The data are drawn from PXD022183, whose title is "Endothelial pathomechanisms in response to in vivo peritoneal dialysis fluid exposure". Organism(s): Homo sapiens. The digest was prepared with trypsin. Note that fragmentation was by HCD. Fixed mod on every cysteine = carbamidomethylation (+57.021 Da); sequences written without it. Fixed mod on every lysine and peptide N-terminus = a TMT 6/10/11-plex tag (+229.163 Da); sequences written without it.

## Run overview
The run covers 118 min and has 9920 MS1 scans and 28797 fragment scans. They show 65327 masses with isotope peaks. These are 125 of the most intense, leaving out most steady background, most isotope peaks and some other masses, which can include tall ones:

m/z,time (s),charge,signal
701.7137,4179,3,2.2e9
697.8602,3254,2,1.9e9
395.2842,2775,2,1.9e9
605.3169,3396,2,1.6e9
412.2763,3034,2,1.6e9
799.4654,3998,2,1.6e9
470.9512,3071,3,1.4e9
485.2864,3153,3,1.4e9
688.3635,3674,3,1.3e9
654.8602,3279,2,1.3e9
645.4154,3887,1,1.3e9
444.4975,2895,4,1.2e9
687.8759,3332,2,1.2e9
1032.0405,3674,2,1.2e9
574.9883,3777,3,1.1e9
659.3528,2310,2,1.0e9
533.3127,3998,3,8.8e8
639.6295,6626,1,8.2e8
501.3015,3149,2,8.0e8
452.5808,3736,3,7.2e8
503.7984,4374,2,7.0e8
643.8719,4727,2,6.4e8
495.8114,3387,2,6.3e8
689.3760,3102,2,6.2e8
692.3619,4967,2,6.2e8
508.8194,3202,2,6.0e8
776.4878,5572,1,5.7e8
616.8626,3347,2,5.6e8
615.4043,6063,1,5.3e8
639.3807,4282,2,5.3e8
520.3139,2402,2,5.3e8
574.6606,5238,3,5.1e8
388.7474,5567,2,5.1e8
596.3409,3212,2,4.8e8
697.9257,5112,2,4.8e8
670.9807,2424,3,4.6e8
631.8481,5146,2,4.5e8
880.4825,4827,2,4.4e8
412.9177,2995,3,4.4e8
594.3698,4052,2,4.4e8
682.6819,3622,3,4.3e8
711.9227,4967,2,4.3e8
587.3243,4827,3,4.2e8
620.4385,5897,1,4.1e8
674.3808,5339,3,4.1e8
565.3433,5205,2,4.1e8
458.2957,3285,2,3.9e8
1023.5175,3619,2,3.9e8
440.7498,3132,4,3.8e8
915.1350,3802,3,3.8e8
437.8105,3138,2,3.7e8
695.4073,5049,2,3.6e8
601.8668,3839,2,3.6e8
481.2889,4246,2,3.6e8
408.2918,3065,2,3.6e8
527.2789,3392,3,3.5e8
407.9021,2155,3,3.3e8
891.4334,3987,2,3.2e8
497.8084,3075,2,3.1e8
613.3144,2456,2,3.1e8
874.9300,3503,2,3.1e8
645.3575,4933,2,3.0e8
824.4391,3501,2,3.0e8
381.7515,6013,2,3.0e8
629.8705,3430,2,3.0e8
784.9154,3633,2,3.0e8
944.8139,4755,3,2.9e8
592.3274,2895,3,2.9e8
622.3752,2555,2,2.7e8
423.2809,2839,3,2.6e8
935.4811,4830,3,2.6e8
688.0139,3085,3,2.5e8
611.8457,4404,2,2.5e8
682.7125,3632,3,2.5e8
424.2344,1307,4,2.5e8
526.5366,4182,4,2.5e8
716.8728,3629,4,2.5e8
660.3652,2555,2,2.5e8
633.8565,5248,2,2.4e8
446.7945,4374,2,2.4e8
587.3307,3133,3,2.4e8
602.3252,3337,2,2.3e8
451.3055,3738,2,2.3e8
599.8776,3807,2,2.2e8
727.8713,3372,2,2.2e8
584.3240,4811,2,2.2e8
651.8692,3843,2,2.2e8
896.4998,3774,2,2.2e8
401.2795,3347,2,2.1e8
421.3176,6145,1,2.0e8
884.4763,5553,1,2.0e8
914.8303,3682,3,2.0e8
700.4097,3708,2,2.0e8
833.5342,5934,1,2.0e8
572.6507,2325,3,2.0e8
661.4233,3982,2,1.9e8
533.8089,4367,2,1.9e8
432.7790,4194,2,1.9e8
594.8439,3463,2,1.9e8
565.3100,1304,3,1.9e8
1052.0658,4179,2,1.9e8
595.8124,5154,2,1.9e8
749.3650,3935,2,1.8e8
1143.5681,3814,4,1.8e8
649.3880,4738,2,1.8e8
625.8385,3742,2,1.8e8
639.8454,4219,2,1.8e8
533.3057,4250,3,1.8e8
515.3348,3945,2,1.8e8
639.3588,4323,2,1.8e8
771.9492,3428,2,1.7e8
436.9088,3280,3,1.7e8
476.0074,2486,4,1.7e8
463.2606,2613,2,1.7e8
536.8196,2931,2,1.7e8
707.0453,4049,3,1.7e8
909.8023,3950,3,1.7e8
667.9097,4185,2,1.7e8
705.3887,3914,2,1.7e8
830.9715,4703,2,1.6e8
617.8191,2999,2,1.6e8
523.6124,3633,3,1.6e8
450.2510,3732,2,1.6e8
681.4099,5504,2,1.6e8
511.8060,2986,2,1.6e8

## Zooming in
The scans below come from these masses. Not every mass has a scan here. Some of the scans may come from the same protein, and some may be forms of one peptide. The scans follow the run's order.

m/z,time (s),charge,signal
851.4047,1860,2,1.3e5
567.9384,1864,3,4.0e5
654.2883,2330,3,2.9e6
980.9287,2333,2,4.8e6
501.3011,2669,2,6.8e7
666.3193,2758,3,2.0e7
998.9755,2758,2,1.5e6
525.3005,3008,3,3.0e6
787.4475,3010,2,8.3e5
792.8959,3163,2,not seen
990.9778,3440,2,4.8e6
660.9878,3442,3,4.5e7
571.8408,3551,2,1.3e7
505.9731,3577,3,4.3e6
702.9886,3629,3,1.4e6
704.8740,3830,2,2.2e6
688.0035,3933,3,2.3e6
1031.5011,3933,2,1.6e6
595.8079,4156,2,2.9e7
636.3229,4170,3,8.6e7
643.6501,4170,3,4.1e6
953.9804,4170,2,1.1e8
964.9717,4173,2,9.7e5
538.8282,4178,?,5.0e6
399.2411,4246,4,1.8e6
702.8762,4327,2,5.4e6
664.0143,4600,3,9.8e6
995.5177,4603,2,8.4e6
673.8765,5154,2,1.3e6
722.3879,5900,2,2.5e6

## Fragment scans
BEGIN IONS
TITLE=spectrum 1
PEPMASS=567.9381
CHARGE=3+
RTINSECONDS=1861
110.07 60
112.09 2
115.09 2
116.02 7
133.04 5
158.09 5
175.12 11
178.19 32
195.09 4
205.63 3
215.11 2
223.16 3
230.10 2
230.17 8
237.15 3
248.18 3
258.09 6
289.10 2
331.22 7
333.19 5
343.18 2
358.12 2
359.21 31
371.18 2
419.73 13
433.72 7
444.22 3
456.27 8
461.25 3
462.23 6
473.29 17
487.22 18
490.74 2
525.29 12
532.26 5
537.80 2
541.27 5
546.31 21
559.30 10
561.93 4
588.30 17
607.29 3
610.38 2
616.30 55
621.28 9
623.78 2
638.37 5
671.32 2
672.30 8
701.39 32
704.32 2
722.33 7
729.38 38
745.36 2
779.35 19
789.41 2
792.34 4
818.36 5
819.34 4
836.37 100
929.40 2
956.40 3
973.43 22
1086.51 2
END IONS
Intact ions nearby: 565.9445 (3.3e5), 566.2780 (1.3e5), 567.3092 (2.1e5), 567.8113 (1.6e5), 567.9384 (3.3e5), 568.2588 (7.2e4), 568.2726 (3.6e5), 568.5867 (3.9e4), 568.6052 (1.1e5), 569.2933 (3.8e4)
Likeliest peptide: EPCLHGGTCQGTR 0.99
Assignments: 110.07 is immonium H; 112.09 is immonium R-NH3; 133.04 is immonium C(cam); 158.09 is y1-NH3; 175.12 is y1; 195.09 is int. HG; 230.10 is int. PC-CO; 230.17 is whole tag; 258.09 is int. PC; 289.10 is int. CQ; 331.22 is a1; 333.19 is y3; 359.21 is b1; 371.18 is int. PCL; 433.72 is b5(2+); 444.22 is y4-NH3; 456.27 is b2; 461.25 is y4; 462.23 is b6(2+); 487.22 is y9(2+); 490.74 is b7(2+); 532.26 is b8-H2O(2+); 541.27 is b8(2+); 561.93 is precursor-H2O(3+); 588.30 is a3; 616.30 is b3; 621.28 is y5; 623.78 is y11(2+); 672.30 is y12(2+); 701.39 is a4; 704.32 is y6-H2O; 722.33 is y6; 729.38 is b4; 779.35 is y7; 818.36 is y8-H2O; 819.34 is y8-NH3; 836.37 is y8; 956.40 is y9-NH3; 973.43 is y9; 1086.51 is y10

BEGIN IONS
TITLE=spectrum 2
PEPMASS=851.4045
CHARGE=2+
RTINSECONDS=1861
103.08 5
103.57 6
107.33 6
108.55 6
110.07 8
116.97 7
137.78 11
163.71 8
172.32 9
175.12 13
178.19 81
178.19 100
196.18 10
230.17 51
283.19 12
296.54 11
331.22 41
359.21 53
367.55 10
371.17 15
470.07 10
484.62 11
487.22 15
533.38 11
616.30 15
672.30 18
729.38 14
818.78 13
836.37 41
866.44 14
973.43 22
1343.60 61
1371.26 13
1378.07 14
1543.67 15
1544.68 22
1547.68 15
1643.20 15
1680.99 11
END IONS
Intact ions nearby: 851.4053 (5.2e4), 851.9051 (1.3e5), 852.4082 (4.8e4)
The same neutral mass as scan 1, at another charge and at about the same time. The peaks in common include that scan's b1, b3, b4, y1, y8, y9, y9(2+) and y12(2+).
Likeliest peptide: EPCLHGGTCQGTR 0.90
Assignments: 110.07 is immonium H; 175.12 is y1; 230.17 is whole tag; 331.22 is a1; 359.21 is b1; 371.17 is int. PCL; 487.22 is y9(2+); 616.30 is b3; 672.30 is y12(2+); 729.38 is b4; 836.37 is y8; 866.44 is b5; 973.43 is y9; 1343.60 is y12

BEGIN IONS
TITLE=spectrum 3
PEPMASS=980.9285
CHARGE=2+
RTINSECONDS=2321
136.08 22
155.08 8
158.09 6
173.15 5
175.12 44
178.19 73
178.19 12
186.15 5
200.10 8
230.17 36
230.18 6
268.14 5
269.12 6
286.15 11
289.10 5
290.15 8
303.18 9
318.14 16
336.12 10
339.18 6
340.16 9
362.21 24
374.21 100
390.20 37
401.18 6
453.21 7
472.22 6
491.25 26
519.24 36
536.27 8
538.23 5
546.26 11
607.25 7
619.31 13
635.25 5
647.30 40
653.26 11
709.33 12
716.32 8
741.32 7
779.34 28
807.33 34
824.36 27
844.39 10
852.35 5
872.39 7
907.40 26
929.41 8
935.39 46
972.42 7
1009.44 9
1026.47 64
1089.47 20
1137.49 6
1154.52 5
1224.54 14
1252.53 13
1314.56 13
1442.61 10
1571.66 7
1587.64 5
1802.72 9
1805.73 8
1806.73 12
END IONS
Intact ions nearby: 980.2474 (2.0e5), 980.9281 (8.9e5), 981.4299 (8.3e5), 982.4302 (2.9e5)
Likeliest peptide: CEQCQPGYYGDAQR 0.99
Assignments: 136.08 is immonium Y; 155.08 is int. PG; 158.09 is y1-NH3; 175.12 is y1; 200.10 is int. AQ; 230.17 is whole tag; 286.15 is y2-NH3; 289.10 is int. QC; 303.18 is y2; 318.14 is int. PGY; 336.12 is int. YGD; 362.21 is a1; 374.21 is y3; 390.20 is b1; 472.22 is y4-NH3; 491.25 is a2; 519.24 is b2; 538.23 is int. PGYYG; 546.26 is y5; 619.31 is a3; 647.30 is b3; 653.26 is int. PGYYGD; 709.33 is y6; 779.34 is a4; 807.33 is b4; 872.39 is y7; 907.40 is a5; 929.41 is y8; 935.39 is b5; 972.42 is precursor-NH3(2+); 1009.44 is y9-NH3; 1026.47 is y9; 1089.47 is b7; 1137.49 is y10-NH3; 1154.52 is y10; 1224.54 is a8; 1252.53 is b8; 1314.56 is y11; 1442.61 is y12; 1571.66 is y13; 1587.64 is b11

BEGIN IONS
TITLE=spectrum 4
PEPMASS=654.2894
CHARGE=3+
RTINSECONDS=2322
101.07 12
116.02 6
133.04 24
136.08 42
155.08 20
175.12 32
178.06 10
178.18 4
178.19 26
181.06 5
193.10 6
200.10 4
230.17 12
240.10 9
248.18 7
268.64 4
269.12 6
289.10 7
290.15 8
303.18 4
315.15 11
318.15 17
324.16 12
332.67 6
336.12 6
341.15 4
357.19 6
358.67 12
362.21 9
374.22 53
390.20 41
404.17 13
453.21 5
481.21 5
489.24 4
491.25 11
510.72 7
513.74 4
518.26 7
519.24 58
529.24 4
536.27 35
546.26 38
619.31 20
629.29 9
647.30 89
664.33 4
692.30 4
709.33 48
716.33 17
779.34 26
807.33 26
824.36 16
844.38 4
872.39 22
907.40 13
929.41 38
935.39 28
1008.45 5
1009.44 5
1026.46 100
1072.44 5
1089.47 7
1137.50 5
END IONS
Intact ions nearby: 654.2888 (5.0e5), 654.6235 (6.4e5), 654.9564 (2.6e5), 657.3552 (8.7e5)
Same neutral mass as scan 3, at another charge and at about the same time. The peaks in common include scan 3's y1, y2, y3, y5, y6, y7, y8 and y9.
Likeliest peptide: CEQCQPGYYGDAQR 0.99
Assignments: 101.07 is immonium Q; 133.04 is immonium C(cam); 136.08 is immonium Y; 155.08 is int. PG; 175.12 is y1; 200.10 is int. AQ; 230.17 is whole tag; 289.10 is int. QC; 303.18 is y2; 318.15 is int. PGY; 336.12 is int. YGD; 357.19 is y3-NH3; 362.21 is a1; 374.22 is y3; 390.20 is b1; 481.21 is int. PGYY; 489.24 is y4; 491.25 is a2; 513.74 is y9(2+); 519.24 is b2; 529.24 is y5-NH3; 546.26 is y5; 619.31 is a3; 629.29 is b3-H2O; 647.30 is b3; 692.30 is y6-NH3; 709.33 is y6; 779.34 is a4; 807.33 is b4; 872.39 is y7; 907.40 is a5; 929.41 is y8; 935.39 is b5; 1008.45 is y9-H2O; 1009.44 is y9-NH3; 1026.46 is y9; 1072.44 is b7-NH3; 1089.47 is b7; 1137.50 is y10-NH3

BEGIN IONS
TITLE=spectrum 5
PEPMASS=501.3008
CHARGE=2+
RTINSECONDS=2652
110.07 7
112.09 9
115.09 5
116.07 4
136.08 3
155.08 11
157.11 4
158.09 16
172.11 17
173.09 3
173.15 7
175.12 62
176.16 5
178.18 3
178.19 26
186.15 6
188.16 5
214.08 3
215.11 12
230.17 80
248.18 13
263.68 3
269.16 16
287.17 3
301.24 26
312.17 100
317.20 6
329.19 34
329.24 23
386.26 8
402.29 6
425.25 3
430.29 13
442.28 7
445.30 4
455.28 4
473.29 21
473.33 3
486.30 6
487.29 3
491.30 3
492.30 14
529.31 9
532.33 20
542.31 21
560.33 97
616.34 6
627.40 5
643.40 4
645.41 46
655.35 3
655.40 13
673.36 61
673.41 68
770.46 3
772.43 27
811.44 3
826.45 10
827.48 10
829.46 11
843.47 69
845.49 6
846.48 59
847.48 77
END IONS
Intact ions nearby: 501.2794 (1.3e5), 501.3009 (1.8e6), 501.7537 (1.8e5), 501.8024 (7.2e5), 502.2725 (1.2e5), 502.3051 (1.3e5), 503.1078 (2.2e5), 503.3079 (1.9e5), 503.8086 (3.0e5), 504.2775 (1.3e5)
Likeliest peptide: VGSSLPGR 0.99
Assignments: 112.09 is immonium R-NH3; 155.08 is int. PG; 157.11 is y1-H2O; 158.09 is y1-NH3; 175.12 is y1; 215.11 is y2-NH3; 230.17 is whole tag; 301.24 is a1; 312.17 is y3-NH3; 329.19 is y3; 329.24 is b1; 386.26 is b2; 425.25 is y4-NH3; 442.28 is y4; 445.30 is a3; 455.28 is b3-H2O; 473.29 is b3; 492.30 is precursor-H2O(2+); 529.31 is y5; 532.33 is a4; 542.31 is b4-H2O; 560.33 is b4; 616.34 is y6; 645.41 is a5; 655.35 is y7-H2O; 655.40 is b5-H2O; 673.36 is y7; 673.41 is b5; 770.46 is b6; 827.48 is b7

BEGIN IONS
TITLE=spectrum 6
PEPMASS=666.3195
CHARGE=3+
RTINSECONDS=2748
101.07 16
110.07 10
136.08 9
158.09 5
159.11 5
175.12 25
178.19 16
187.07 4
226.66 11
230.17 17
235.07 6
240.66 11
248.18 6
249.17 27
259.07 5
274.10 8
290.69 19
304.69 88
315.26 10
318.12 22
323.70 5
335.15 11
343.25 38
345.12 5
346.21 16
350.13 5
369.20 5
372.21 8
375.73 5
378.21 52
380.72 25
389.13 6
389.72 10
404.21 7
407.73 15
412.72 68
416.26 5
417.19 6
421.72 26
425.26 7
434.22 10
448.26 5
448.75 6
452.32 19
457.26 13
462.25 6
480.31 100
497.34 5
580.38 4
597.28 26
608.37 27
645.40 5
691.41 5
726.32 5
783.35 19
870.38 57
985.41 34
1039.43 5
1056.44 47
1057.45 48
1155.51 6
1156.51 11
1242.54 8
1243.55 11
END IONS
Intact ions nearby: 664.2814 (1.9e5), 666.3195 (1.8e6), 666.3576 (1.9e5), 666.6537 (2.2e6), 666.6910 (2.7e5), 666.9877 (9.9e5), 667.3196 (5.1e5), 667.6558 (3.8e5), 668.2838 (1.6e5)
Likeliest peptide: LHQM(ox)SVADSGEYVCR 0.99
Assignments: 101.07 is immonium Q; 110.07 is immonium H; 136.08 is immonium Y; 158.09 is y1-NH3; 175.12 is y1; 187.07 is int. AD; 230.17 is whole tag; 235.07 is int. M(ox)S; 240.66 is b2(2+); 274.10 is int. ADS; 304.69 is b3(2+); 315.26 is a1; 318.12 is y2-NH3; 335.15 is y2; 343.25 is b1; 350.13 is int. GEY; 369.20 is b4-H2O(2+); 378.21 is b4(2+); 389.13 is int. DSGE; 412.72 is b5-H2O(2+); 417.19 is y3-NH3; 421.72 is b5(2+); 434.22 is y3; 452.32 is a2; 462.25 is b6-H2O(2+); 480.31 is b2; 580.38 is a3; 597.28 is y4; 608.37 is b3; 691.41 is b4-CH4SO; 726.32 is y5; 783.35 is y6; 870.38 is y7; 985.41 is y8; 1056.44 is y9; 1057.45 is y9 M+1; 1155.51 is y10; 1242.54 is y11; 1243.55 is y11 M+1

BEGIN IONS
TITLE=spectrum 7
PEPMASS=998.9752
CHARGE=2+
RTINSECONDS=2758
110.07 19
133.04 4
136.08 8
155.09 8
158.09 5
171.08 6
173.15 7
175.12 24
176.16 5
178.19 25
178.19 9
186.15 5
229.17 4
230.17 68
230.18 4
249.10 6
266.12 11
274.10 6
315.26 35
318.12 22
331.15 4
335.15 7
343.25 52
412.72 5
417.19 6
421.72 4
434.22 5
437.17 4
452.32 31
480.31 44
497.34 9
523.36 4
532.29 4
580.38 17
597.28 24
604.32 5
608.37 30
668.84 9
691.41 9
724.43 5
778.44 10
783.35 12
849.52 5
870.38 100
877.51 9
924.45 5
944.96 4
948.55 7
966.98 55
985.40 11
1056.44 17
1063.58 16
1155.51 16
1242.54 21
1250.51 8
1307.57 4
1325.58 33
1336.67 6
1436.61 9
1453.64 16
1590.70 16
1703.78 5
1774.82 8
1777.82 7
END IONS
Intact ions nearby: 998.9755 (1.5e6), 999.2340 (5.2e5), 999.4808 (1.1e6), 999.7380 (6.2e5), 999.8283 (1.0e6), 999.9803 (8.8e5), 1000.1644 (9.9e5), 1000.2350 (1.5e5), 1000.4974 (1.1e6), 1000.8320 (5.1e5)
The same neutral mass as scan 6, in a different charge state and at about the same time. The peaks in common include that scan's y3, y4, y6, y7, y8, y9, y10 and y11.
Likeliest peptide: LHQM(ox)SVADSGEYVCR 0.99
Assignments: 110.07 is immonium H; 133.04 is immonium C(cam); 136.08 is immonium Y; 158.09 is y1-NH3; 175.12 is y1; 230.17 is whole tag; 266.12 is int. HQ; 274.10 is int. ADS; 315.26 is a1; 318.12 is y2-NH3; 335.15 is y2; 343.25 is b1; 417.19 is y3-NH3; 434.22 is y3; 437.17 is int. SGEY; 452.32 is a2; 480.31 is b2; 580.38 is a3; 597.28 is y4; 608.37 is b3; 691.41 is b4-CH4SO; 778.44 is b5-CH4SO; 783.35 is y6; 870.38 is y7; 877.51 is b6-CH4SO; 948.55 is b7-CH4SO; 966.98 is precursor-CH4SO(2+); 985.40 is y8; 1056.44 is y9; 1063.58 is b8-CH4SO; 1155.51 is y10; 1242.54 is y11; 1325.58 is y12-CH4SO; 1336.67 is b11-CH4SO; 1453.64 is y13-CH4SO; 1590.70 is y14-CH4SO

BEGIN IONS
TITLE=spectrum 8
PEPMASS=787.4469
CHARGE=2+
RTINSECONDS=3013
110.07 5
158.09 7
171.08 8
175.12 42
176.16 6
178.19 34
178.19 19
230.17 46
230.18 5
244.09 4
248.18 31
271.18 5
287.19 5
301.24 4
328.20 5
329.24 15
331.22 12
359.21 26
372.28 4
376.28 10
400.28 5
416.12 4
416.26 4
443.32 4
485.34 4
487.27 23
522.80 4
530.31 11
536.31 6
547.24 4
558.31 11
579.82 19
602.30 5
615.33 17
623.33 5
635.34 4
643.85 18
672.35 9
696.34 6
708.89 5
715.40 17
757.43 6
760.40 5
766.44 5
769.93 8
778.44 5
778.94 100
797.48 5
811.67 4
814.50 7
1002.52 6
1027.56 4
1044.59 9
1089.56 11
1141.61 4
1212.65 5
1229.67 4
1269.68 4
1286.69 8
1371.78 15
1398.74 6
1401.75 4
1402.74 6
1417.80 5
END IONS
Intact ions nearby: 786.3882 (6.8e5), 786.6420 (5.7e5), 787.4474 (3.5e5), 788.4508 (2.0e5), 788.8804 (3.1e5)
Likeliest peptide: VRSLETENAGLR 0.99
Assignments: 158.09 is y1-NH3; 175.12 is y1; 230.17 is whole tag; 244.09 is int. EN; 271.18 is y2-NH3; 301.24 is a1; 328.20 is y3-NH3; 329.24 is b1; 416.26 is y4; 485.34 is b2; 522.80 is b7(2+); 530.31 is y5; 579.82 is b8(2+); 615.33 is b9(2+); 623.33 is y11(2+); 635.34 is b10-NH3(2+); 643.85 is b10(2+); 760.40 is y7; 778.44 is precursor-H2O(2+); 778.94 is precursor-NH3(2+); 797.48 is b5-NH3; 814.50 is b5; 1002.52 is y9; 1027.56 is b7-NH3; 1044.59 is b7; 1089.56 is y10; 1141.61 is b8-NH3; 1212.65 is b9-NH3; 1229.67 is b9; 1269.68 is b10-NH3; 1286.69 is b10

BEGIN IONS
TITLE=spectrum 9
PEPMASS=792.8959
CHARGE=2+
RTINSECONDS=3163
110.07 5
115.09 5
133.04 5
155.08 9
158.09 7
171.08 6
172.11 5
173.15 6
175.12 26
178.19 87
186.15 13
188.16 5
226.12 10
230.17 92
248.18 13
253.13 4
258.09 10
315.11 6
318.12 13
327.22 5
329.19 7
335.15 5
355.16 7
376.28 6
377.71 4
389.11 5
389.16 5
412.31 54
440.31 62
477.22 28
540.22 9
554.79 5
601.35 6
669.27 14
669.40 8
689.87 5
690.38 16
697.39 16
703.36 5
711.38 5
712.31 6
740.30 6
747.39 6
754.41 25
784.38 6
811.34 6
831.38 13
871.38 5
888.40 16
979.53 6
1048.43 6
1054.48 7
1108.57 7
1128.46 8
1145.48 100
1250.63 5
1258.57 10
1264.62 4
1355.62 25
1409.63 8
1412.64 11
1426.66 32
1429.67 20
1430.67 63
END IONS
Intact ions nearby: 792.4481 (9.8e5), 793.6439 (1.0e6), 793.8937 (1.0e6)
Likeliest peptide: PLPCGPQEAACR 0.99
Assignments: 133.04 is immonium C(cam); 155.08 is int. GP; 158.09 is y1-NH3; 175.12 is y1; 226.12 is int. PQ; 230.17 is whole tag; 258.09 is int. PC; 315.11 is int. PCG; 318.12 is y2-NH3; 327.22 is b1; 335.15 is y2; 355.16 is int. PQE; 389.16 is y3-NH3; 412.31 is a2; 440.31 is b2; 477.22 is y4; 540.22 is int. PCGPQ; 669.27 is int. PCGPQE; 669.40 is a4; 697.39 is b4; 754.41 is b5; 784.38 is precursor-NH3(2+); 831.38 is y7; 871.38 is y8-NH3; 888.40 is y8; 979.53 is b7; 1048.43 is y9; 1108.57 is b8; 1128.46 is y10-NH3; 1145.48 is y10; 1250.63 is b10; 1258.57 is y11

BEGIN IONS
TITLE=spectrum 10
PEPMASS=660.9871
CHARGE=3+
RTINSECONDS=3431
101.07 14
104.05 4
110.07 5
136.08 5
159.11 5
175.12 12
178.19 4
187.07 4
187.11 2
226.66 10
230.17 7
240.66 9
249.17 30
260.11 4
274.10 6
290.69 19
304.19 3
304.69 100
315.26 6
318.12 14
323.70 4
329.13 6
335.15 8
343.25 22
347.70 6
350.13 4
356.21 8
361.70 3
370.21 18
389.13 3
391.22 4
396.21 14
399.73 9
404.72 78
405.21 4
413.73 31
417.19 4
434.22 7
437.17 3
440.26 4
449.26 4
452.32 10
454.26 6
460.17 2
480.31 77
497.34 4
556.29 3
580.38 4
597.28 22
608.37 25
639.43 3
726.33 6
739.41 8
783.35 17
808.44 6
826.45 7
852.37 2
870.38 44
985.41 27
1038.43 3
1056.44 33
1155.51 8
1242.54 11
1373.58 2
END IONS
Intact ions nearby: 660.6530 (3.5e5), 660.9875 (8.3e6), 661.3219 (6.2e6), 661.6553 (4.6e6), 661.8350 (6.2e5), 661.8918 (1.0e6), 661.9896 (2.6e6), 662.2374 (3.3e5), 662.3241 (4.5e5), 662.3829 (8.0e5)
Relative to scan 7, this peptide measures about 16.00 Da lighter. Recurring here: scan 7's y3, y4, y6, y7, y8, y9, y10 and y11.
Likeliest peptide: LHQMSVADSGEYVCR 0.99
Assignments: 101.07 is immonium Q; 104.05 is immonium M; 110.07 is immonium H; 136.08 is immonium Y; 159.11 is int. SV-CO; 175.12 is y1; 187.07 is int. AD; 187.11 is int. SV; 230.17 is whole tag; 240.66 is b2(2+); 260.11 is int. QM; 274.10 is int. ADS; 304.69 is b3(2+); 315.26 is a1; 318.12 is y2-NH3; 335.15 is y2; 343.25 is b1; 350.13 is int. GEY; 361.70 is b4-NH3(2+); 370.21 is b4(2+); 389.13 is int. DSGE; 404.72 is b5-H2O(2+); 405.21 is b5-NH3(2+); 413.73 is b5(2+); 417.19 is y3-NH3; 434.22 is y3; 437.17 is int. SGEY; 452.32 is a2; 454.26 is b6-H2O(2+); 480.31 is b2; 556.29 is b8(2+); 580.38 is a3; 597.28 is y4; 608.37 is b3; 726.33 is y5; 739.41 is b4; 783.35 is y6; 808.44 is b5-H2O; 826.45 is b5; 852.37 is y7-H2O; 870.38 is y7; 985.41 is y8; 1038.43 is y9-H2O; 1056.44 is y9; 1155.51 is y10; 1242.54 is y11; 1373.58 is y12

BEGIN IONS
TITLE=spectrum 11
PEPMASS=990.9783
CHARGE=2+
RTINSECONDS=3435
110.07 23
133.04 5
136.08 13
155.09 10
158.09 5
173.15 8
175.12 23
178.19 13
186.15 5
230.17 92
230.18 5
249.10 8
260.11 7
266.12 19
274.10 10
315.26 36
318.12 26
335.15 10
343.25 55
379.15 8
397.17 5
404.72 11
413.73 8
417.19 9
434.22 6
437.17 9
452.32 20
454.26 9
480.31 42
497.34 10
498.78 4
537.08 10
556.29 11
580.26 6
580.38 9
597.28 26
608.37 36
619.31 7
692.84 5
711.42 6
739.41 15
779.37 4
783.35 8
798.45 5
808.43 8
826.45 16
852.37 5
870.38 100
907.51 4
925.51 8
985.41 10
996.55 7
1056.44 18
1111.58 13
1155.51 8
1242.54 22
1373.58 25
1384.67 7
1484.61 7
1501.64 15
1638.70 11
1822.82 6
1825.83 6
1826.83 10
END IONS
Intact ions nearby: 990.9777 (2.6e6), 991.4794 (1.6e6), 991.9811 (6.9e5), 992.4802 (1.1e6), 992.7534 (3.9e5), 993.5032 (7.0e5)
The same neutral mass as scan 10, at another charge and at about the same time. Recurring here: that scan's y4, y6, y7, y8, y9, y10, y11 and y12.
Likeliest peptide: LHQMSVADSGEYVCR 0.99
Assignments: 110.07 is immonium H; 133.04 is immonium C(cam); 136.08 is immonium Y; 158.09 is y1-NH3; 175.12 is y1; 230.17 is whole tag; 260.11 is int. QM; 266.12 is int. HQ; 274.10 is int. ADS; 315.26 is a1; 318.12 is y2-NH3; 335.15 is y2; 343.25 is b1; 397.17 is int. HQM; 417.19 is y3-NH3; 434.22 is y3; 437.17 is int. SGEY; 452.32 is a2; 480.31 is b2; 498.78 is b7(2+); 556.29 is b8(2+); 580.26 is y4-NH3; 580.38 is a3; 597.28 is y4; 608.37 is b3; 619.31 is b10-H2O(2+); 692.84 is b11(2+); 711.42 is a4; 739.41 is b4; 783.35 is y6; 798.45 is a5; 808.43 is b5-H2O; 826.45 is b5; 852.37 is y7-H2O; 870.38 is y7; 907.51 is b6-H2O; 925.51 is b6; 985.41 is y8; 996.55 is b7; 1056.44 is y9; 1111.58 is b8; 1155.51 is y10; 1242.54 is y11; 1373.58 is y12; 1384.67 is b11; 1484.61 is y13-NH3; 1501.64 is y13; 1638.70 is y14

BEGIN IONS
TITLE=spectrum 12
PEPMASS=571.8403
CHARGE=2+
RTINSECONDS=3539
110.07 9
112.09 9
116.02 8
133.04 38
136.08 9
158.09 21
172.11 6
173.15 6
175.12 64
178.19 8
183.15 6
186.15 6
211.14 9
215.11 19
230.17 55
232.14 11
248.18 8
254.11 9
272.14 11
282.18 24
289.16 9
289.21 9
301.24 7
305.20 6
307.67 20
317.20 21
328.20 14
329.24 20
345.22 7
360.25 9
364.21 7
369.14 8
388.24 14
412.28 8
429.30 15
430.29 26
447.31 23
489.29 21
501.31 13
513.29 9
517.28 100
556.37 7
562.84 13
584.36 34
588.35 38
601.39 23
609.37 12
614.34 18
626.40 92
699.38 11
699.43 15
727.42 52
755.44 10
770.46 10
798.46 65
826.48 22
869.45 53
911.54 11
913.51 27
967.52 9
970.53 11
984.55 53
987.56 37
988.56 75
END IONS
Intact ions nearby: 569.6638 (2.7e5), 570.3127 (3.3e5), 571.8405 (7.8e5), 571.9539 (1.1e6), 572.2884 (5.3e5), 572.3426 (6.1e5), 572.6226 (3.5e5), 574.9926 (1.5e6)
Likeliest peptide: SAEPLALGR 0.99
Assignments: 112.09 is immonium R-NH3; 158.09 is y1-NH3; 175.12 is y1; 183.15 is int. PL-CO; 211.14 is int. PL; 215.11 is y2-NH3; 230.17 is whole tag; 232.14 is y2; 282.18 is int. PLA; 289.21 is a1; 317.20 is b1; 328.20 is y3-NH3; 345.22 is y3; 360.25 is a2; 388.24 is b2; 489.29 is a3; 517.28 is b3; 562.84 is precursor-H2O(2+); 609.37 is y6-NH3; 614.34 is b4; 626.40 is y6; 699.43 is a5; 727.42 is b5; 755.44 is y7; 770.46 is a6; 798.46 is b6; 826.48 is y8; 911.54 is b7

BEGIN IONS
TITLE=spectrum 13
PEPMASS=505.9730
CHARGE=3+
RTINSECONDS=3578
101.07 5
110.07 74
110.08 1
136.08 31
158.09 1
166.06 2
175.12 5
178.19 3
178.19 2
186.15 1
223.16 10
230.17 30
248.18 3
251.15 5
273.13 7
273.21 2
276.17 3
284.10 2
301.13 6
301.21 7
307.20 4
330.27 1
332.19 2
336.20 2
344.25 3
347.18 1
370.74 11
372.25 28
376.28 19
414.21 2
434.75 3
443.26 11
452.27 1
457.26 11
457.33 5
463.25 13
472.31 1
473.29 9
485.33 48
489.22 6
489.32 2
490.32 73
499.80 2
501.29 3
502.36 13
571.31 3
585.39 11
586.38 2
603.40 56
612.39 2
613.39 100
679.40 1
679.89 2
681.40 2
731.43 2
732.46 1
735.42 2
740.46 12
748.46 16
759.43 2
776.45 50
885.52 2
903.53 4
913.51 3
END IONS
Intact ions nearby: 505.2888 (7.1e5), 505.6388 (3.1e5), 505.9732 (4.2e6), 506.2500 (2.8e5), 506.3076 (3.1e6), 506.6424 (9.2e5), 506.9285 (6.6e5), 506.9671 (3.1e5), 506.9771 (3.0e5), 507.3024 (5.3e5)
Likeliest peptide: AALQYHINK 0.99
Assignments: 101.07 is immonium Q; 110.07 is immonium H; 136.08 is immonium Y; 223.16 is int. HI-CO; 230.17 is whole tag; 251.15 is int. HI; 273.13 is int. YH-CO; 273.21 is a1; 301.13 is int. YH; 301.21 is b1; 344.25 is a2; 370.74 is y4(2+); 372.25 is b2; 376.28 is y1; 414.21 is int. YHI; 452.27 is y5(2+); 457.26 is b6(2+); 457.33 is a3; 472.31 is y2-H2O; 473.29 is y2-NH3; 485.33 is b3; 490.32 is y2; 585.39 is y3-H2O; 586.38 is y3-NH3; 603.40 is y3; 613.39 is b4; 740.46 is y4; 748.46 is a5; 759.43 is b5-NH3; 776.45 is b5; 885.52 is a6; 903.53 is y5; 913.51 is b6

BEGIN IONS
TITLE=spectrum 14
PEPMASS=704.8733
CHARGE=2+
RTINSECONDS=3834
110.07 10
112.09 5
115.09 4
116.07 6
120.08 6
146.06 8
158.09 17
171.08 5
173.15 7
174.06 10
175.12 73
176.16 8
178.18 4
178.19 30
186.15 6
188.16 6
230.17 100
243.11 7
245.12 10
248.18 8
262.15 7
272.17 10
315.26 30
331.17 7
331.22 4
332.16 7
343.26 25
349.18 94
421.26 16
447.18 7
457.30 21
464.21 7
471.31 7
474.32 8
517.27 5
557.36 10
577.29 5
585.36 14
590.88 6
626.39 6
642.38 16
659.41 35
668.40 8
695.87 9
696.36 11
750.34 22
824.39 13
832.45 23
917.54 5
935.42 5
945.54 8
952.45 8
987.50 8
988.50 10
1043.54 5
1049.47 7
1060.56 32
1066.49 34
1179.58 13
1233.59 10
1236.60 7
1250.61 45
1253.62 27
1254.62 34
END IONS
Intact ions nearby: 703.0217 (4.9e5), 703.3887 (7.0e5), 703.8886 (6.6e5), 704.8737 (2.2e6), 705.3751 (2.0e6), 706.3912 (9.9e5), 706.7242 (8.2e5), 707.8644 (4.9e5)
Likeliest peptide: INQGW(kyn)LDSSR 0.90
Assignments: 112.09 is immonium R-NH3; 158.09 is y1-NH3; 175.12 is y1; 230.17 is whole tag; 243.11 is int. NQ; 245.12 is y2-NH3; 262.15 is y2; 315.26 is a1; 331.17 is y3-H2O; 332.16 is y3-NH3; 343.26 is b1; 349.18 is y3; 447.18 is y4-NH3; 457.30 is b2; 464.21 is y4; 557.36 is a3; 577.29 is y5; 585.36 is b3; 642.38 is b4; 695.87 is precursor-H2O(2+); 696.36 is precursor-NH3(2+); 750.34 is y6-NH3; 824.39 is y7; 832.45 is b5; 917.54 is a6; 935.42 is y8-NH3; 945.54 is b6; 952.45 is y8; 1043.54 is b7-NH3; 1049.47 is y9-NH3; 1060.56 is b7; 1066.49 is y9

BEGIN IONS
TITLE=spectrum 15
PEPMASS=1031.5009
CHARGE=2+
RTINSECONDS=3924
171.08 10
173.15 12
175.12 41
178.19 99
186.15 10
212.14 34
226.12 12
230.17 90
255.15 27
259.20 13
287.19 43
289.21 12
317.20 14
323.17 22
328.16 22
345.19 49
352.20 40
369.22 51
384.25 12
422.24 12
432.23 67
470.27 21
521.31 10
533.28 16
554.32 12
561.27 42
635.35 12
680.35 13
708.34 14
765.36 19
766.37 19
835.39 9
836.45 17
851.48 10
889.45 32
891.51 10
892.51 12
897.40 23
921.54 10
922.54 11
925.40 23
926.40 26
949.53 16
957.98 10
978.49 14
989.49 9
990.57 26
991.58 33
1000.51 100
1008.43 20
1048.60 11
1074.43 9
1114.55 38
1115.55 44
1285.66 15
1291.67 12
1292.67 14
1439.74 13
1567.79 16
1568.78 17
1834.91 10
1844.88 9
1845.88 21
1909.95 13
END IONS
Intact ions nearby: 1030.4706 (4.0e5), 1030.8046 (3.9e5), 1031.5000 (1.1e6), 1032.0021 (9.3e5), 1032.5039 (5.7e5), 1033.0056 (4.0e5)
Likeliest peptide: SDEFGCM(ox)PPQVVTPPR 0.99
Assignments: 175.12 is y1; 230.17 is whole tag; 255.15 is y2-NH3; 289.21 is a1; 317.20 is b1; 323.17 is int. PPQ; 352.20 is y3-NH3; 369.22 is y3; 422.24 is int. PPQV; 432.23 is b2; 470.27 is y4; 521.31 is int. PPQVV; 533.28 is a3; 561.27 is b3; 680.35 is a4; 708.34 is b4; 765.36 is b5; 897.40 is a6; 925.40 is b6; 926.40 is b6 M+1; 990.57 is y9; 1008.43 is b7-CH4SO

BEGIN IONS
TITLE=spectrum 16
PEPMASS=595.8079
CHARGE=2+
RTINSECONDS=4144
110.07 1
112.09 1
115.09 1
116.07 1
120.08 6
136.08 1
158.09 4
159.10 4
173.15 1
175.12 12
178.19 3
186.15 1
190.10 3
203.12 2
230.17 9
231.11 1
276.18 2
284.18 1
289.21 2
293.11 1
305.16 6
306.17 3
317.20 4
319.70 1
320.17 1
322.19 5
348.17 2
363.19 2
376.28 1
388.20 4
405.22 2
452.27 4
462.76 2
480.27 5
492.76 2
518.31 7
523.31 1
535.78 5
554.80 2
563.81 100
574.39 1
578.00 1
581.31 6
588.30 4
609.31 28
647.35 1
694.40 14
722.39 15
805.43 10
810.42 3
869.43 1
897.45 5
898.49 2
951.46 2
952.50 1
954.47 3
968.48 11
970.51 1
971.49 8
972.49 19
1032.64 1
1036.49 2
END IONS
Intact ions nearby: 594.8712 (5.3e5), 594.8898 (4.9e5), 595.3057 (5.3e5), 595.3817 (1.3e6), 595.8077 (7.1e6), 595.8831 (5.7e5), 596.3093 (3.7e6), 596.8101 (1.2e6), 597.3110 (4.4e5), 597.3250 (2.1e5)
Likeliest peptide: SYEIM(ox)FR 0.99
Assignments: 112.09 is immonium R-NH3; 120.08 is immonium F; 136.08 is immonium Y; 158.09 is y1-NH3; 175.12 is y1; 230.17 is whole tag; 289.21 is a1; 305.16 is y2-NH3; 317.20 is b1; 322.19 is y2; 405.22 is y3-CH4SO; 452.27 is a2; 480.27 is b2; 518.31 is y4-CH4SO; 563.81 is precursor-CH4SO(2+); 581.31 is a3; 609.31 is b3; 647.35 is y5-CH4SO; 694.40 is a4; 722.39 is b4; 805.43 is b5-CH4SO; 810.42 is y6-CH4SO; 869.43 is b5; 952.50 is b6-CH4SO

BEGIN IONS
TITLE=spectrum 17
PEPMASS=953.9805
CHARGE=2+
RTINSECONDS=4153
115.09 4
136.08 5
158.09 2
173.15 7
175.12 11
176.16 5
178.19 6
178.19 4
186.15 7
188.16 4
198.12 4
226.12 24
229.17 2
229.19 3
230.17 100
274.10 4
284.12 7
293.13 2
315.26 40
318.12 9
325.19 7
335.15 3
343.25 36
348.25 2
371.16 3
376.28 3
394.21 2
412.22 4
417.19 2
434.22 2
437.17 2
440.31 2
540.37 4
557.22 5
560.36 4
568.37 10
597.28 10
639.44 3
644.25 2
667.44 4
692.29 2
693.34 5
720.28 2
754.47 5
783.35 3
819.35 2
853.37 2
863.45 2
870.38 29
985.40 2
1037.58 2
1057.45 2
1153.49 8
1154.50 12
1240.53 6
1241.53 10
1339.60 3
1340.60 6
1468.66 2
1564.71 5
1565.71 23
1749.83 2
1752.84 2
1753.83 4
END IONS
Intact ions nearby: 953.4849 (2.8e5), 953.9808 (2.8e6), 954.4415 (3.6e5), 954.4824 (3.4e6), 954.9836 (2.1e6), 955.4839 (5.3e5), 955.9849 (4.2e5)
Likeliest peptide: LPQVSPADSGEYVCR 0.99
Assignments: 136.08 is immonium Y; 158.09 is y1-NH3; 175.12 is y1; 198.12 is int. PQ-CO; 226.12 is int. PQ; 230.17 is whole tag; 274.10 is int. ADS; 284.12 is int. PAD; 315.26 is a1; 318.12 is y2-NH3; 325.19 is int. PQV; 335.15 is y2; 343.25 is b1; 371.16 is int. SPAD; 412.22 is int. PQVS; 417.19 is y3-NH3; 434.22 is y3; 437.17 is int. SGEY; 440.31 is b2; 540.37 is a3; 557.22 is int. PADSGE; 568.37 is b3; 597.28 is y4; 639.44 is a4; 667.44 is b4; 754.47 is b5; 783.35 is y6; 870.38 is y7; 985.40 is y8; 1037.58 is b8; 1153.49 is y10; 1240.53 is y11; 1339.60 is y12; 1564.71 is y14

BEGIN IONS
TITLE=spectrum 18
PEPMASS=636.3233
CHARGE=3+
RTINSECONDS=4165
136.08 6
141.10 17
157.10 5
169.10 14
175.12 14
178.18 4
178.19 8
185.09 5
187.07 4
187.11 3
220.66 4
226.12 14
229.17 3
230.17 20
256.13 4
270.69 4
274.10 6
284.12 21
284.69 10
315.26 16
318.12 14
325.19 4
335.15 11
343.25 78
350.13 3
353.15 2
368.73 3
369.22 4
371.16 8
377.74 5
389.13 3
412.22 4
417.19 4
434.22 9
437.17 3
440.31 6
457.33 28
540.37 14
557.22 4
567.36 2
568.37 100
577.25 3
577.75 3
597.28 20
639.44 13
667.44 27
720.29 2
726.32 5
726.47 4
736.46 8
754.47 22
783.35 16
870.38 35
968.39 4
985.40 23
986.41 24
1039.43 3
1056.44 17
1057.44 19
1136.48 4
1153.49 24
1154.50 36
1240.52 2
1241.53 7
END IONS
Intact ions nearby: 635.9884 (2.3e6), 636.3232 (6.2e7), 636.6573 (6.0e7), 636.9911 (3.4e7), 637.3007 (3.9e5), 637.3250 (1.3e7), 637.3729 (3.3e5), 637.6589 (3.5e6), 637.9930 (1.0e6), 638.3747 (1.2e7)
Same neutral mass as scan 17, at another charge and at about the same time. Recurring here: that scan's y2, y3, y4, y6, y7, y8, y10 and y11.
Likeliest peptide: LPQVSPADSGEYVCR 0.99
Assignments: 136.08 is immonium Y; 141.10 is int. PA-CO; 157.10 is int. SP-CO; 169.10 is int. PA; 175.12 is y1; 185.09 is int. SP; 187.07 is int. AD; 187.11 is int. VS; 226.12 is int. PQ; 230.17 is whole tag; 256.13 is int. SPA; 274.10 is int. ADS; 284.12 is int. PAD; 315.26 is a1; 318.12 is y2-NH3; 325.19 is int. PQV; 335.15 is y2; 343.25 is b1; 350.13 is int. GEY; 371.16 is int. SPAD; 389.13 is int. DSGE; 412.22 is int. PQVS; 417.19 is y3-NH3; 434.22 is y3; 437.17 is int. SGEY; 440.31 is b2; 540.37 is a3; 557.22 is int. PADSGE; 568.37 is b3; 577.25 is y10(2+); 577.75 is y10(2+) M+1; 597.28 is y4; 639.44 is a4; 667.44 is b4; 726.32 is y5; 726.47 is a5; 736.46 is b5-H2O; 754.47 is b5; 783.35 is y6; 870.38 is y7; 985.40 is y8; 986.41 is y8 M+1; 1056.44 is y9; 1057.44 is y9 M+1; 1153.49 is y10; 1240.52 is y11

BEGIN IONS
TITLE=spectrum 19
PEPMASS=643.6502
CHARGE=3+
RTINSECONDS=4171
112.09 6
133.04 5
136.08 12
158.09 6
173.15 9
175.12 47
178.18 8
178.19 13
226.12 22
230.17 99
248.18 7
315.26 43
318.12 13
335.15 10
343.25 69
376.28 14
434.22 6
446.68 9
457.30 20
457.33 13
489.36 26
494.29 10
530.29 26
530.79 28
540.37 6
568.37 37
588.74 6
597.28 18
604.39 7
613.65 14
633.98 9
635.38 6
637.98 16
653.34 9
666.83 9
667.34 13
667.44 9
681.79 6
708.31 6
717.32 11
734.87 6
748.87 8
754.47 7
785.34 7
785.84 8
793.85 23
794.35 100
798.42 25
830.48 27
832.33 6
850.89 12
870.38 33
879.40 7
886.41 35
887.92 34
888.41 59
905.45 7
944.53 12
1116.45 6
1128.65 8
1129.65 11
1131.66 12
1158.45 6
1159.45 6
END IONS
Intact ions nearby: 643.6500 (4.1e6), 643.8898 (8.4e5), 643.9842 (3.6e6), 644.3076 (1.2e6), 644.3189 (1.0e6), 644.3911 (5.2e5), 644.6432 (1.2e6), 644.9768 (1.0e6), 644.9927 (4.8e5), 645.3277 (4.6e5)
Relative to scan 18, the neutral mass is about 21.98 Da heavier. Shared peaks include scan 18's b3, b4, b5, y1, y2, y3, y4 and y7.
Likeliest peptide: LPQVSPADSGEYVCR with a sodium ion in place of a proton (+21.982 Da) (unlocalised) 0.90
Assignments: 112.09 is immonium R-NH3; 133.04 is immonium C(cam); 136.08 is immonium Y; 158.09 is y1-NH3; 175.12 is y1; 230.17 is whole tag; 315.26 is a1; 318.12 is y2-NH3; 335.15 is y2; 343.25 is b1; 434.22 is y3; 540.37 is a3; 568.37 is b3; 597.28 is y4; 637.98 is precursor-NH3(3+); 667.44 is b4; 708.31 is y5-H2O; 754.47 is b5; 793.85 is y14(2+); 870.38 is y7; 1158.45 is y10-NH3; 1159.45 is y10-NH3 M+1

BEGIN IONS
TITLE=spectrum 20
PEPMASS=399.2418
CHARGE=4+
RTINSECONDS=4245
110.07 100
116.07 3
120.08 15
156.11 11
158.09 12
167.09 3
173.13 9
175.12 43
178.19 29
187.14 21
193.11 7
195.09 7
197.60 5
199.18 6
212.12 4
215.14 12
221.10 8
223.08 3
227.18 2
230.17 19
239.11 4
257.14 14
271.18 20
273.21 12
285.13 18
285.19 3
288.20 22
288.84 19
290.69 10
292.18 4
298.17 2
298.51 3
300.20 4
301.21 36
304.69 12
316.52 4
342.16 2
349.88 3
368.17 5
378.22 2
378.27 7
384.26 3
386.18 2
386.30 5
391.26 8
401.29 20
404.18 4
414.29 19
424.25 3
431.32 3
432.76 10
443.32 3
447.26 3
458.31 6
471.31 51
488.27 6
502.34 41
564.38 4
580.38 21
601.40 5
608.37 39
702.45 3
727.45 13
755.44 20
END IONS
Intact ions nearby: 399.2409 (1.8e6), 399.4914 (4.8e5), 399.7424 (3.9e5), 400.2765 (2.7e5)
Likeliest peptide: ALGHFHTVTLLR 0.99
Assignments: 110.07 is immonium H; 120.08 is immonium F; 158.09 is y1-NH3; 167.09 is int. GH-CO; 175.12 is y1; 187.14 is int. TL-CO; 195.09 is int. GH; 199.18 is int. LL-CO; 215.14 is int. TL; 221.10 is int. HT-H2O; 227.18 is int. LL; 230.17 is whole tag; 239.11 is int. HT; 257.14 is int. HF-CO; 271.18 is y2-NH3; 273.21 is a1; 285.13 is int. HF; 288.20 is y2; 298.17 is b6(3+); 301.21 is b1; 304.69 is b4(2+); 342.16 is int. GHF; 368.17 is int. FHT-H2O; 378.22 is b5(2+); 384.26 is y3-NH3; 386.18 is int. FHT; 386.30 is a2; 401.29 is y3; 414.29 is b2; 443.32 is a3; 471.31 is b3; 488.27 is b7-H2O(2+); 502.34 is y4; 580.38 is a4; 601.40 is y5; 608.37 is b4; 702.45 is y6; 727.45 is a5; 755.44 is b5

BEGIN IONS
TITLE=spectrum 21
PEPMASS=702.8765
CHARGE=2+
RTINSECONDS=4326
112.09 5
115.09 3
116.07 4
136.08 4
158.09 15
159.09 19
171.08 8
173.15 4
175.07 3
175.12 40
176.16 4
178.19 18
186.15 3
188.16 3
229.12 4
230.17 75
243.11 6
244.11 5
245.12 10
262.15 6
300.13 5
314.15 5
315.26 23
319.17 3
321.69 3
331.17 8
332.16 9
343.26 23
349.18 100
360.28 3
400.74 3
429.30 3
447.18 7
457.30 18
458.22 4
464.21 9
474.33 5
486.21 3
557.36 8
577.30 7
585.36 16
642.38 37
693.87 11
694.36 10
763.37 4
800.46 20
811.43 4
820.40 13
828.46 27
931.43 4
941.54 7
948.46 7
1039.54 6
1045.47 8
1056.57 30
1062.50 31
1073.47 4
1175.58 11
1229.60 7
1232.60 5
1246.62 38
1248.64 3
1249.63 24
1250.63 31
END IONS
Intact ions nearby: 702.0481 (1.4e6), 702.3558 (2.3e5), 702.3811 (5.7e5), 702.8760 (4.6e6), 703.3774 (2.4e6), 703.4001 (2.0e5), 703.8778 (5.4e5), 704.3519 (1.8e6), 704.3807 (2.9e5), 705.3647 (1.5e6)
Against scan 14, this peptide measures about 3.99 Da lighter. The peaks in common include that scan's b2, b3, b4, y1, y2, y3, y4 and y5. Moved by the same mass: that scan's b5 to 828.46, b6 to 941.54, b7 to 1056.57, y7 to 820.40, y8 to 948.46.
Likeliest peptide: INQGWLDSSR 0.99
Assignments: 112.09 is immonium R-NH3; 158.09 is y1-NH3; 159.09 is immonium W; 175.07 is int. SS; 175.12 is y1; 229.12 is int. LD; 230.17 is whole tag; 243.11 is int. NQ; 244.11 is int. GW; 245.12 is y2-NH3; 262.15 is y2; 300.13 is int. NQG; 315.26 is a1; 331.17 is y3-H2O; 332.16 is y3-NH3; 343.26 is b1; 349.18 is y3; 429.30 is a2; 447.18 is y4-NH3; 457.30 is b2; 464.21 is y4; 486.21 is int. NQGW; 557.36 is a3; 577.30 is y5; 585.36 is b3; 642.38 is b4; 693.87 is precursor-H2O(2+); 694.36 is precursor-NH3(2+); 763.37 is y6; 800.46 is a5; 811.43 is b5-NH3; 820.40 is y7; 828.46 is b5; 931.43 is y8-NH3; 941.54 is b6; 948.46 is y8; 1039.54 is b7-NH3; 1045.47 is y9-NH3; 1056.57 is b7; 1062.50 is y9

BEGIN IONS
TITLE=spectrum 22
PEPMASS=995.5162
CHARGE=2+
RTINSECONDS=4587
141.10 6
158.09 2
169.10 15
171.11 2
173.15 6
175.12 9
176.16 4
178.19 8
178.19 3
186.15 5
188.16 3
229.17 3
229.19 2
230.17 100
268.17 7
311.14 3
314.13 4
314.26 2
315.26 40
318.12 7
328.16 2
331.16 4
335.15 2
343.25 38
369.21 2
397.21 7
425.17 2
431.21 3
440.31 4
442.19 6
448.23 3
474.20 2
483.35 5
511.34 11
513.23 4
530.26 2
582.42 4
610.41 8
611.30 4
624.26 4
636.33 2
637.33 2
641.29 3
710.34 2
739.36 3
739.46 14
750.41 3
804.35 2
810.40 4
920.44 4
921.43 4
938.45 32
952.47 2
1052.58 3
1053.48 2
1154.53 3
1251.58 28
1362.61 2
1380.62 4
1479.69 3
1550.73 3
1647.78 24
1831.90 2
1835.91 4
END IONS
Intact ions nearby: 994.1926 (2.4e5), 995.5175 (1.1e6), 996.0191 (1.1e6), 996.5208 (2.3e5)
Likeliest peptide: LPAVEPTDQAQYLCR 0.99
Assignments: 141.10 is int. PA-CO; 158.09 is y1-NH3; 169.10 is int. PA; 171.11 is int. AV; 175.12 is y1; 230.17 is whole tag; 268.17 is int. PAV; 314.13 is int. PTD; 315.26 is a1; 318.12 is y2-NH3; 328.16 is int. QAQ; 335.15 is y2; 343.25 is b1; 397.21 is int. PAVE; 431.21 is y3-NH3; 440.31 is b2; 442.19 is int. PTDQ; 448.23 is y3; 483.35 is a3; 511.34 is b3; 513.23 is int. PTDQA; 582.42 is a4; 610.41 is b4; 611.30 is y4; 641.29 is int. PTDQAQ; 739.36 is y5; 739.46 is b5; 810.40 is y6; 921.43 is y7-NH3; 938.45 is y7; 1052.58 is b8; 1053.48 is y8; 1154.53 is y9; 1251.58 is y10; 1362.61 is y11-H2O; 1380.62 is y11; 1479.69 is y12; 1550.73 is y13; 1647.78 is y14

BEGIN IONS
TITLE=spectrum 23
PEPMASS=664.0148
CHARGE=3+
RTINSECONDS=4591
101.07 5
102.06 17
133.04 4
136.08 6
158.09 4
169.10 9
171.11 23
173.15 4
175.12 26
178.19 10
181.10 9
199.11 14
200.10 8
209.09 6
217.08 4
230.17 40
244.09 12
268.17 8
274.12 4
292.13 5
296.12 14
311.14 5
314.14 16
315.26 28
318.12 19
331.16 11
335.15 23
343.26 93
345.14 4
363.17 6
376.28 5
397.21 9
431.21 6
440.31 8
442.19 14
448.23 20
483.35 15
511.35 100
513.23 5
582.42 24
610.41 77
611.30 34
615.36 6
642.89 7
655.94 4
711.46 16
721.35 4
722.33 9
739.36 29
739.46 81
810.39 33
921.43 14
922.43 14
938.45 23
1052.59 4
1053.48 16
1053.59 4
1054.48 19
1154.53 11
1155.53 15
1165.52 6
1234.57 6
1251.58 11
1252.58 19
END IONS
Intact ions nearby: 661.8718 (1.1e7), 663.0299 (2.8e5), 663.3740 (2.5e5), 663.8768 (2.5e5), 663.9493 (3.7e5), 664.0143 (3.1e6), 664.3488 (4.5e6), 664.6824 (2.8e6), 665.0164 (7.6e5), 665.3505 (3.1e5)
Same neutral mass as scan 22, in a different charge state and at about the same time. Shared peaks include scan 22's y3, y4, y5, y6, y7, y8, y9 and y10.
Likeliest peptide: LPAVEPTDQAQYLCR 0.99
Assignments: 101.07 is immonium Q; 102.06 is immonium E; 133.04 is immonium C(cam); 136.08 is immonium Y; 158.09 is y1-NH3; 169.10 is int. PA; 171.11 is int. AV; 175.12 is y1; 181.10 is int. PT-H2O; 199.11 is int. PT; 200.10 is int. QA; 217.08 is int. TD; 230.17 is whole tag; 244.09 is int. DQ; 268.17 is int. PAV; 274.12 is int. LC; 292.13 is int. QY; 296.12 is int. PTD-H2O; 314.14 is int. PTD; 315.26 is a1; 318.12 is y2-NH3; 335.15 is y2; 343.26 is b1; 345.14 is int. TDQ; 363.17 is int. AQY; 397.21 is int. PAVE; 431.21 is y3-NH3; 440.31 is b2; 442.19 is int. PTDQ; 448.23 is y3; 483.35 is a3; 511.35 is b3; 513.23 is int. PTDQA; 582.42 is a4; 610.41 is b4; 611.30 is y4; 711.46 is a5; 722.33 is y5-NH3; 739.36 is y5; 739.46 is b5; 810.39 is y6; 921.43 is y7-NH3; 922.43 is y7-NH3 M+1; 938.45 is y7; 1052.59 is b8; 1053.48 is y8; 1053.59 is b8 M+1; 1054.48 is y8 M+1; 1154.53 is y9; 1155.53 is y9 M+1; 1251.58 is y10

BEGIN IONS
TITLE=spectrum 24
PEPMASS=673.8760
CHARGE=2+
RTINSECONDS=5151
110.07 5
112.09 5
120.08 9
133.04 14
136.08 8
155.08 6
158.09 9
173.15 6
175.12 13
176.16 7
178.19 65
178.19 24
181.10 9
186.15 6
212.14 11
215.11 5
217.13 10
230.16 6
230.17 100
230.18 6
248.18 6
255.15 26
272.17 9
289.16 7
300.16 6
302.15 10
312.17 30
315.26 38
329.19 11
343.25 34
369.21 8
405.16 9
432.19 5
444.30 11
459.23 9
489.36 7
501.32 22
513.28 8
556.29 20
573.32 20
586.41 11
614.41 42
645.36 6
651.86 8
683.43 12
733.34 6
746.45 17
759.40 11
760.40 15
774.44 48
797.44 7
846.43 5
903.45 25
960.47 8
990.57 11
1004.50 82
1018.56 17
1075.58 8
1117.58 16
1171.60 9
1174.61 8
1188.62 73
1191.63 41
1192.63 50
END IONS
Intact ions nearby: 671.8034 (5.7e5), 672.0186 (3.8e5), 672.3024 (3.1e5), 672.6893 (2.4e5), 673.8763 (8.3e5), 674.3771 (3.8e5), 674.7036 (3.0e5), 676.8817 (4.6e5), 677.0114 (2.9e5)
Likeliest peptide: ITGLCPFGPR 0.99
Assignments: 112.09 is immonium R-NH3; 120.08 is immonium F; 133.04 is immonium C(cam); 155.08 is int. GP; 158.09 is y1-NH3; 175.12 is y1; 230.17 is whole tag; 255.15 is y2-NH3; 272.17 is y2; 302.15 is int. PFG; 312.17 is y3-NH3; 315.26 is a1; 329.19 is y3; 343.25 is b1; 405.16 is int. CPF; 432.19 is int. TGLC; 444.30 is b2; 459.23 is y4-NH3; 501.32 is b3; 556.29 is y5-NH3; 573.32 is y5; 586.41 is a4; 614.41 is b4; 733.34 is y6; 746.45 is a5; 774.44 is b5; 846.43 is y7; 903.45 is y8; 990.57 is a7; 1004.50 is y9; 1018.56 is b7; 1075.58 is b8

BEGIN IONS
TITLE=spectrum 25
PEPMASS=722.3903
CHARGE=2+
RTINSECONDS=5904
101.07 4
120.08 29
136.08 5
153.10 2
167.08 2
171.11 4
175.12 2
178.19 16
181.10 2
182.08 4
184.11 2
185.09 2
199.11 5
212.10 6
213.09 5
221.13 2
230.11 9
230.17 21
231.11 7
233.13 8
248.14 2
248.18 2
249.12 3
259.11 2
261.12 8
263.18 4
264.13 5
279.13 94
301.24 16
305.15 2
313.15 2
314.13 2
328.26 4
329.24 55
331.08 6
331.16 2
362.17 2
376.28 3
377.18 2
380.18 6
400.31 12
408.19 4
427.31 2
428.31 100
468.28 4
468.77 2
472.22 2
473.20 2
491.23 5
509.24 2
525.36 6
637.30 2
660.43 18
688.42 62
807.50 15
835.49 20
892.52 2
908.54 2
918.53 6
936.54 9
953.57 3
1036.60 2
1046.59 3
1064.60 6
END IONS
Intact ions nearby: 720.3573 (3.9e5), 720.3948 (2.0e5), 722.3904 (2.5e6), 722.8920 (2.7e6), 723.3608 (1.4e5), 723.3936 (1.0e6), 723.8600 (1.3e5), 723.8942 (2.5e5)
Likeliest peptide: VVPYFTQTPY 0.99
Assignments: 101.07 is immonium Q; 120.08 is immonium F; 136.08 is immonium Y; 171.11 is int. TP-CO; 181.10 is int. TP-H2O; 182.08 is y1; 199.11 is int. TP; 212.10 is int. TQ-H2O; 221.13 is int. FT-CO; 230.11 is int. TQ; 230.17 is whole tag; 231.11 is int. FT-H2O; 249.12 is int. FT; 261.12 is y2-H2O; 279.13 is y2; 301.24 is a1; 313.15 is int. TQT-H2O; 329.24 is b1; 331.16 is int. TQT; 362.17 is y3-H2O; 377.18 is int. FTQ; 380.18 is y3; 400.31 is a2; 408.19 is int. PYF; 428.31 is b2; 509.24 is int. PYFT; 525.36 is b3; 637.30 is int. PYFTQ; 660.43 is a4; 688.42 is b4; 807.50 is a5; 835.49 is b5; 908.54 is a6; 918.53 is b6-H2O; 936.54 is b6; 1036.60 is a7; 1046.59 is b7-H2O; 1064.60 is b7

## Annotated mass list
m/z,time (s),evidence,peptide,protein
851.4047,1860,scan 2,EPCLHGGTCQGTR,HSPG2
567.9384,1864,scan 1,EPCLHGGTCQGTR,HSPG2
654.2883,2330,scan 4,CEQCQPGYYGDAQR,HSPG2
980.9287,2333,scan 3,CEQCQPGYYGDAQR,HSPG2
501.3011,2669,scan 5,VGSSLPGR,HSPG2
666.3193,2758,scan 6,LHQM(ox)SVADSGEYVCR,HSPG2
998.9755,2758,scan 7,LHQM(ox)SVADSGEYVCR,HSPG2
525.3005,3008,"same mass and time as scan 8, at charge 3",VRSLETENAGLR,LMNA
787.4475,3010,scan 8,VRSLETENAGLR,LMNA
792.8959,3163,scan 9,PLPCGPQEAACR,HSPG2
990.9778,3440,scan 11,LHQMSVADSGEYVCR,HSPG2
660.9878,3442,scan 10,LHQMSVADSGEYVCR,HSPG2
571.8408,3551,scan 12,SAEPLALGR,HSPG2
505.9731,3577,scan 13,AALQYHINK,FERMT2 (or a close relative)
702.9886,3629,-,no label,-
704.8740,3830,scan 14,INQGW(kyn)LDSSR,FERMT2
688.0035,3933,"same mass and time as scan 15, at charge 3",SDEFGCM(ox)PPQVVTPPR,HSPG2
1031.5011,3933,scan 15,SDEFGCM(ox)PPQVVTPPR,HSPG2
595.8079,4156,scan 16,SYEIM(ox)FR,HSPG2
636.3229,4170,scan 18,LPQVSPADSGEYVCR,HSPG2
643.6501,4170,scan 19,LPQVSPADSGEYVCR + a sodium ion in place of a proton (+21.982 Da) (site open),HSPG2
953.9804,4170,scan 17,LPQVSPADSGEYVCR,HSPG2
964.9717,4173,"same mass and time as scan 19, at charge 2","LPQVSPADSGEYVCR and a sodium ion in place of a proton (+21.982 Da), position not fixed by the fragments",HSPG2
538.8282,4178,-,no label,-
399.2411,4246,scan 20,ALGHFHTVTLLR,HSPG2
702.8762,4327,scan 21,INQGWLDSSR,FERMT2
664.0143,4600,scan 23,LPAVEPTDQAQYLCR,HSPG2
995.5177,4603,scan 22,LPAVEPTDQAQYLCR,HSPG2
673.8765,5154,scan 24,ITGLCPFGPR,TRIM56
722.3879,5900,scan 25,VVPYFTQTPY,HSPG2

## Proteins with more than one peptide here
- Scans 1, 2, 3, 4, 5, 6, 7, 9, 10, 11, 12, 15, 16, 17, 18, 19, 20, 22, 23 and 25: 12 peptides of Basement membrane-specific heparan sulfate proteoglycan core protein (HSPG2, P98160). These scans cover residues 282-293, 398-413, 1187-1200, 1458-1464, 1920-1934, 2104-2118, 2683-2697, 3335-3342, 3662-3671, 3753-3764, 4004-4012 and 4151-4163 of its 4391 residues.
- Scans 13, 14 and 21: 2 peptides of Fermitin family homolog 2 (FERMT2, Q96AC1). These scans cover residues 248-257 and 318-326 of its 680 residues. 1 of the peptides could also come from a close relative.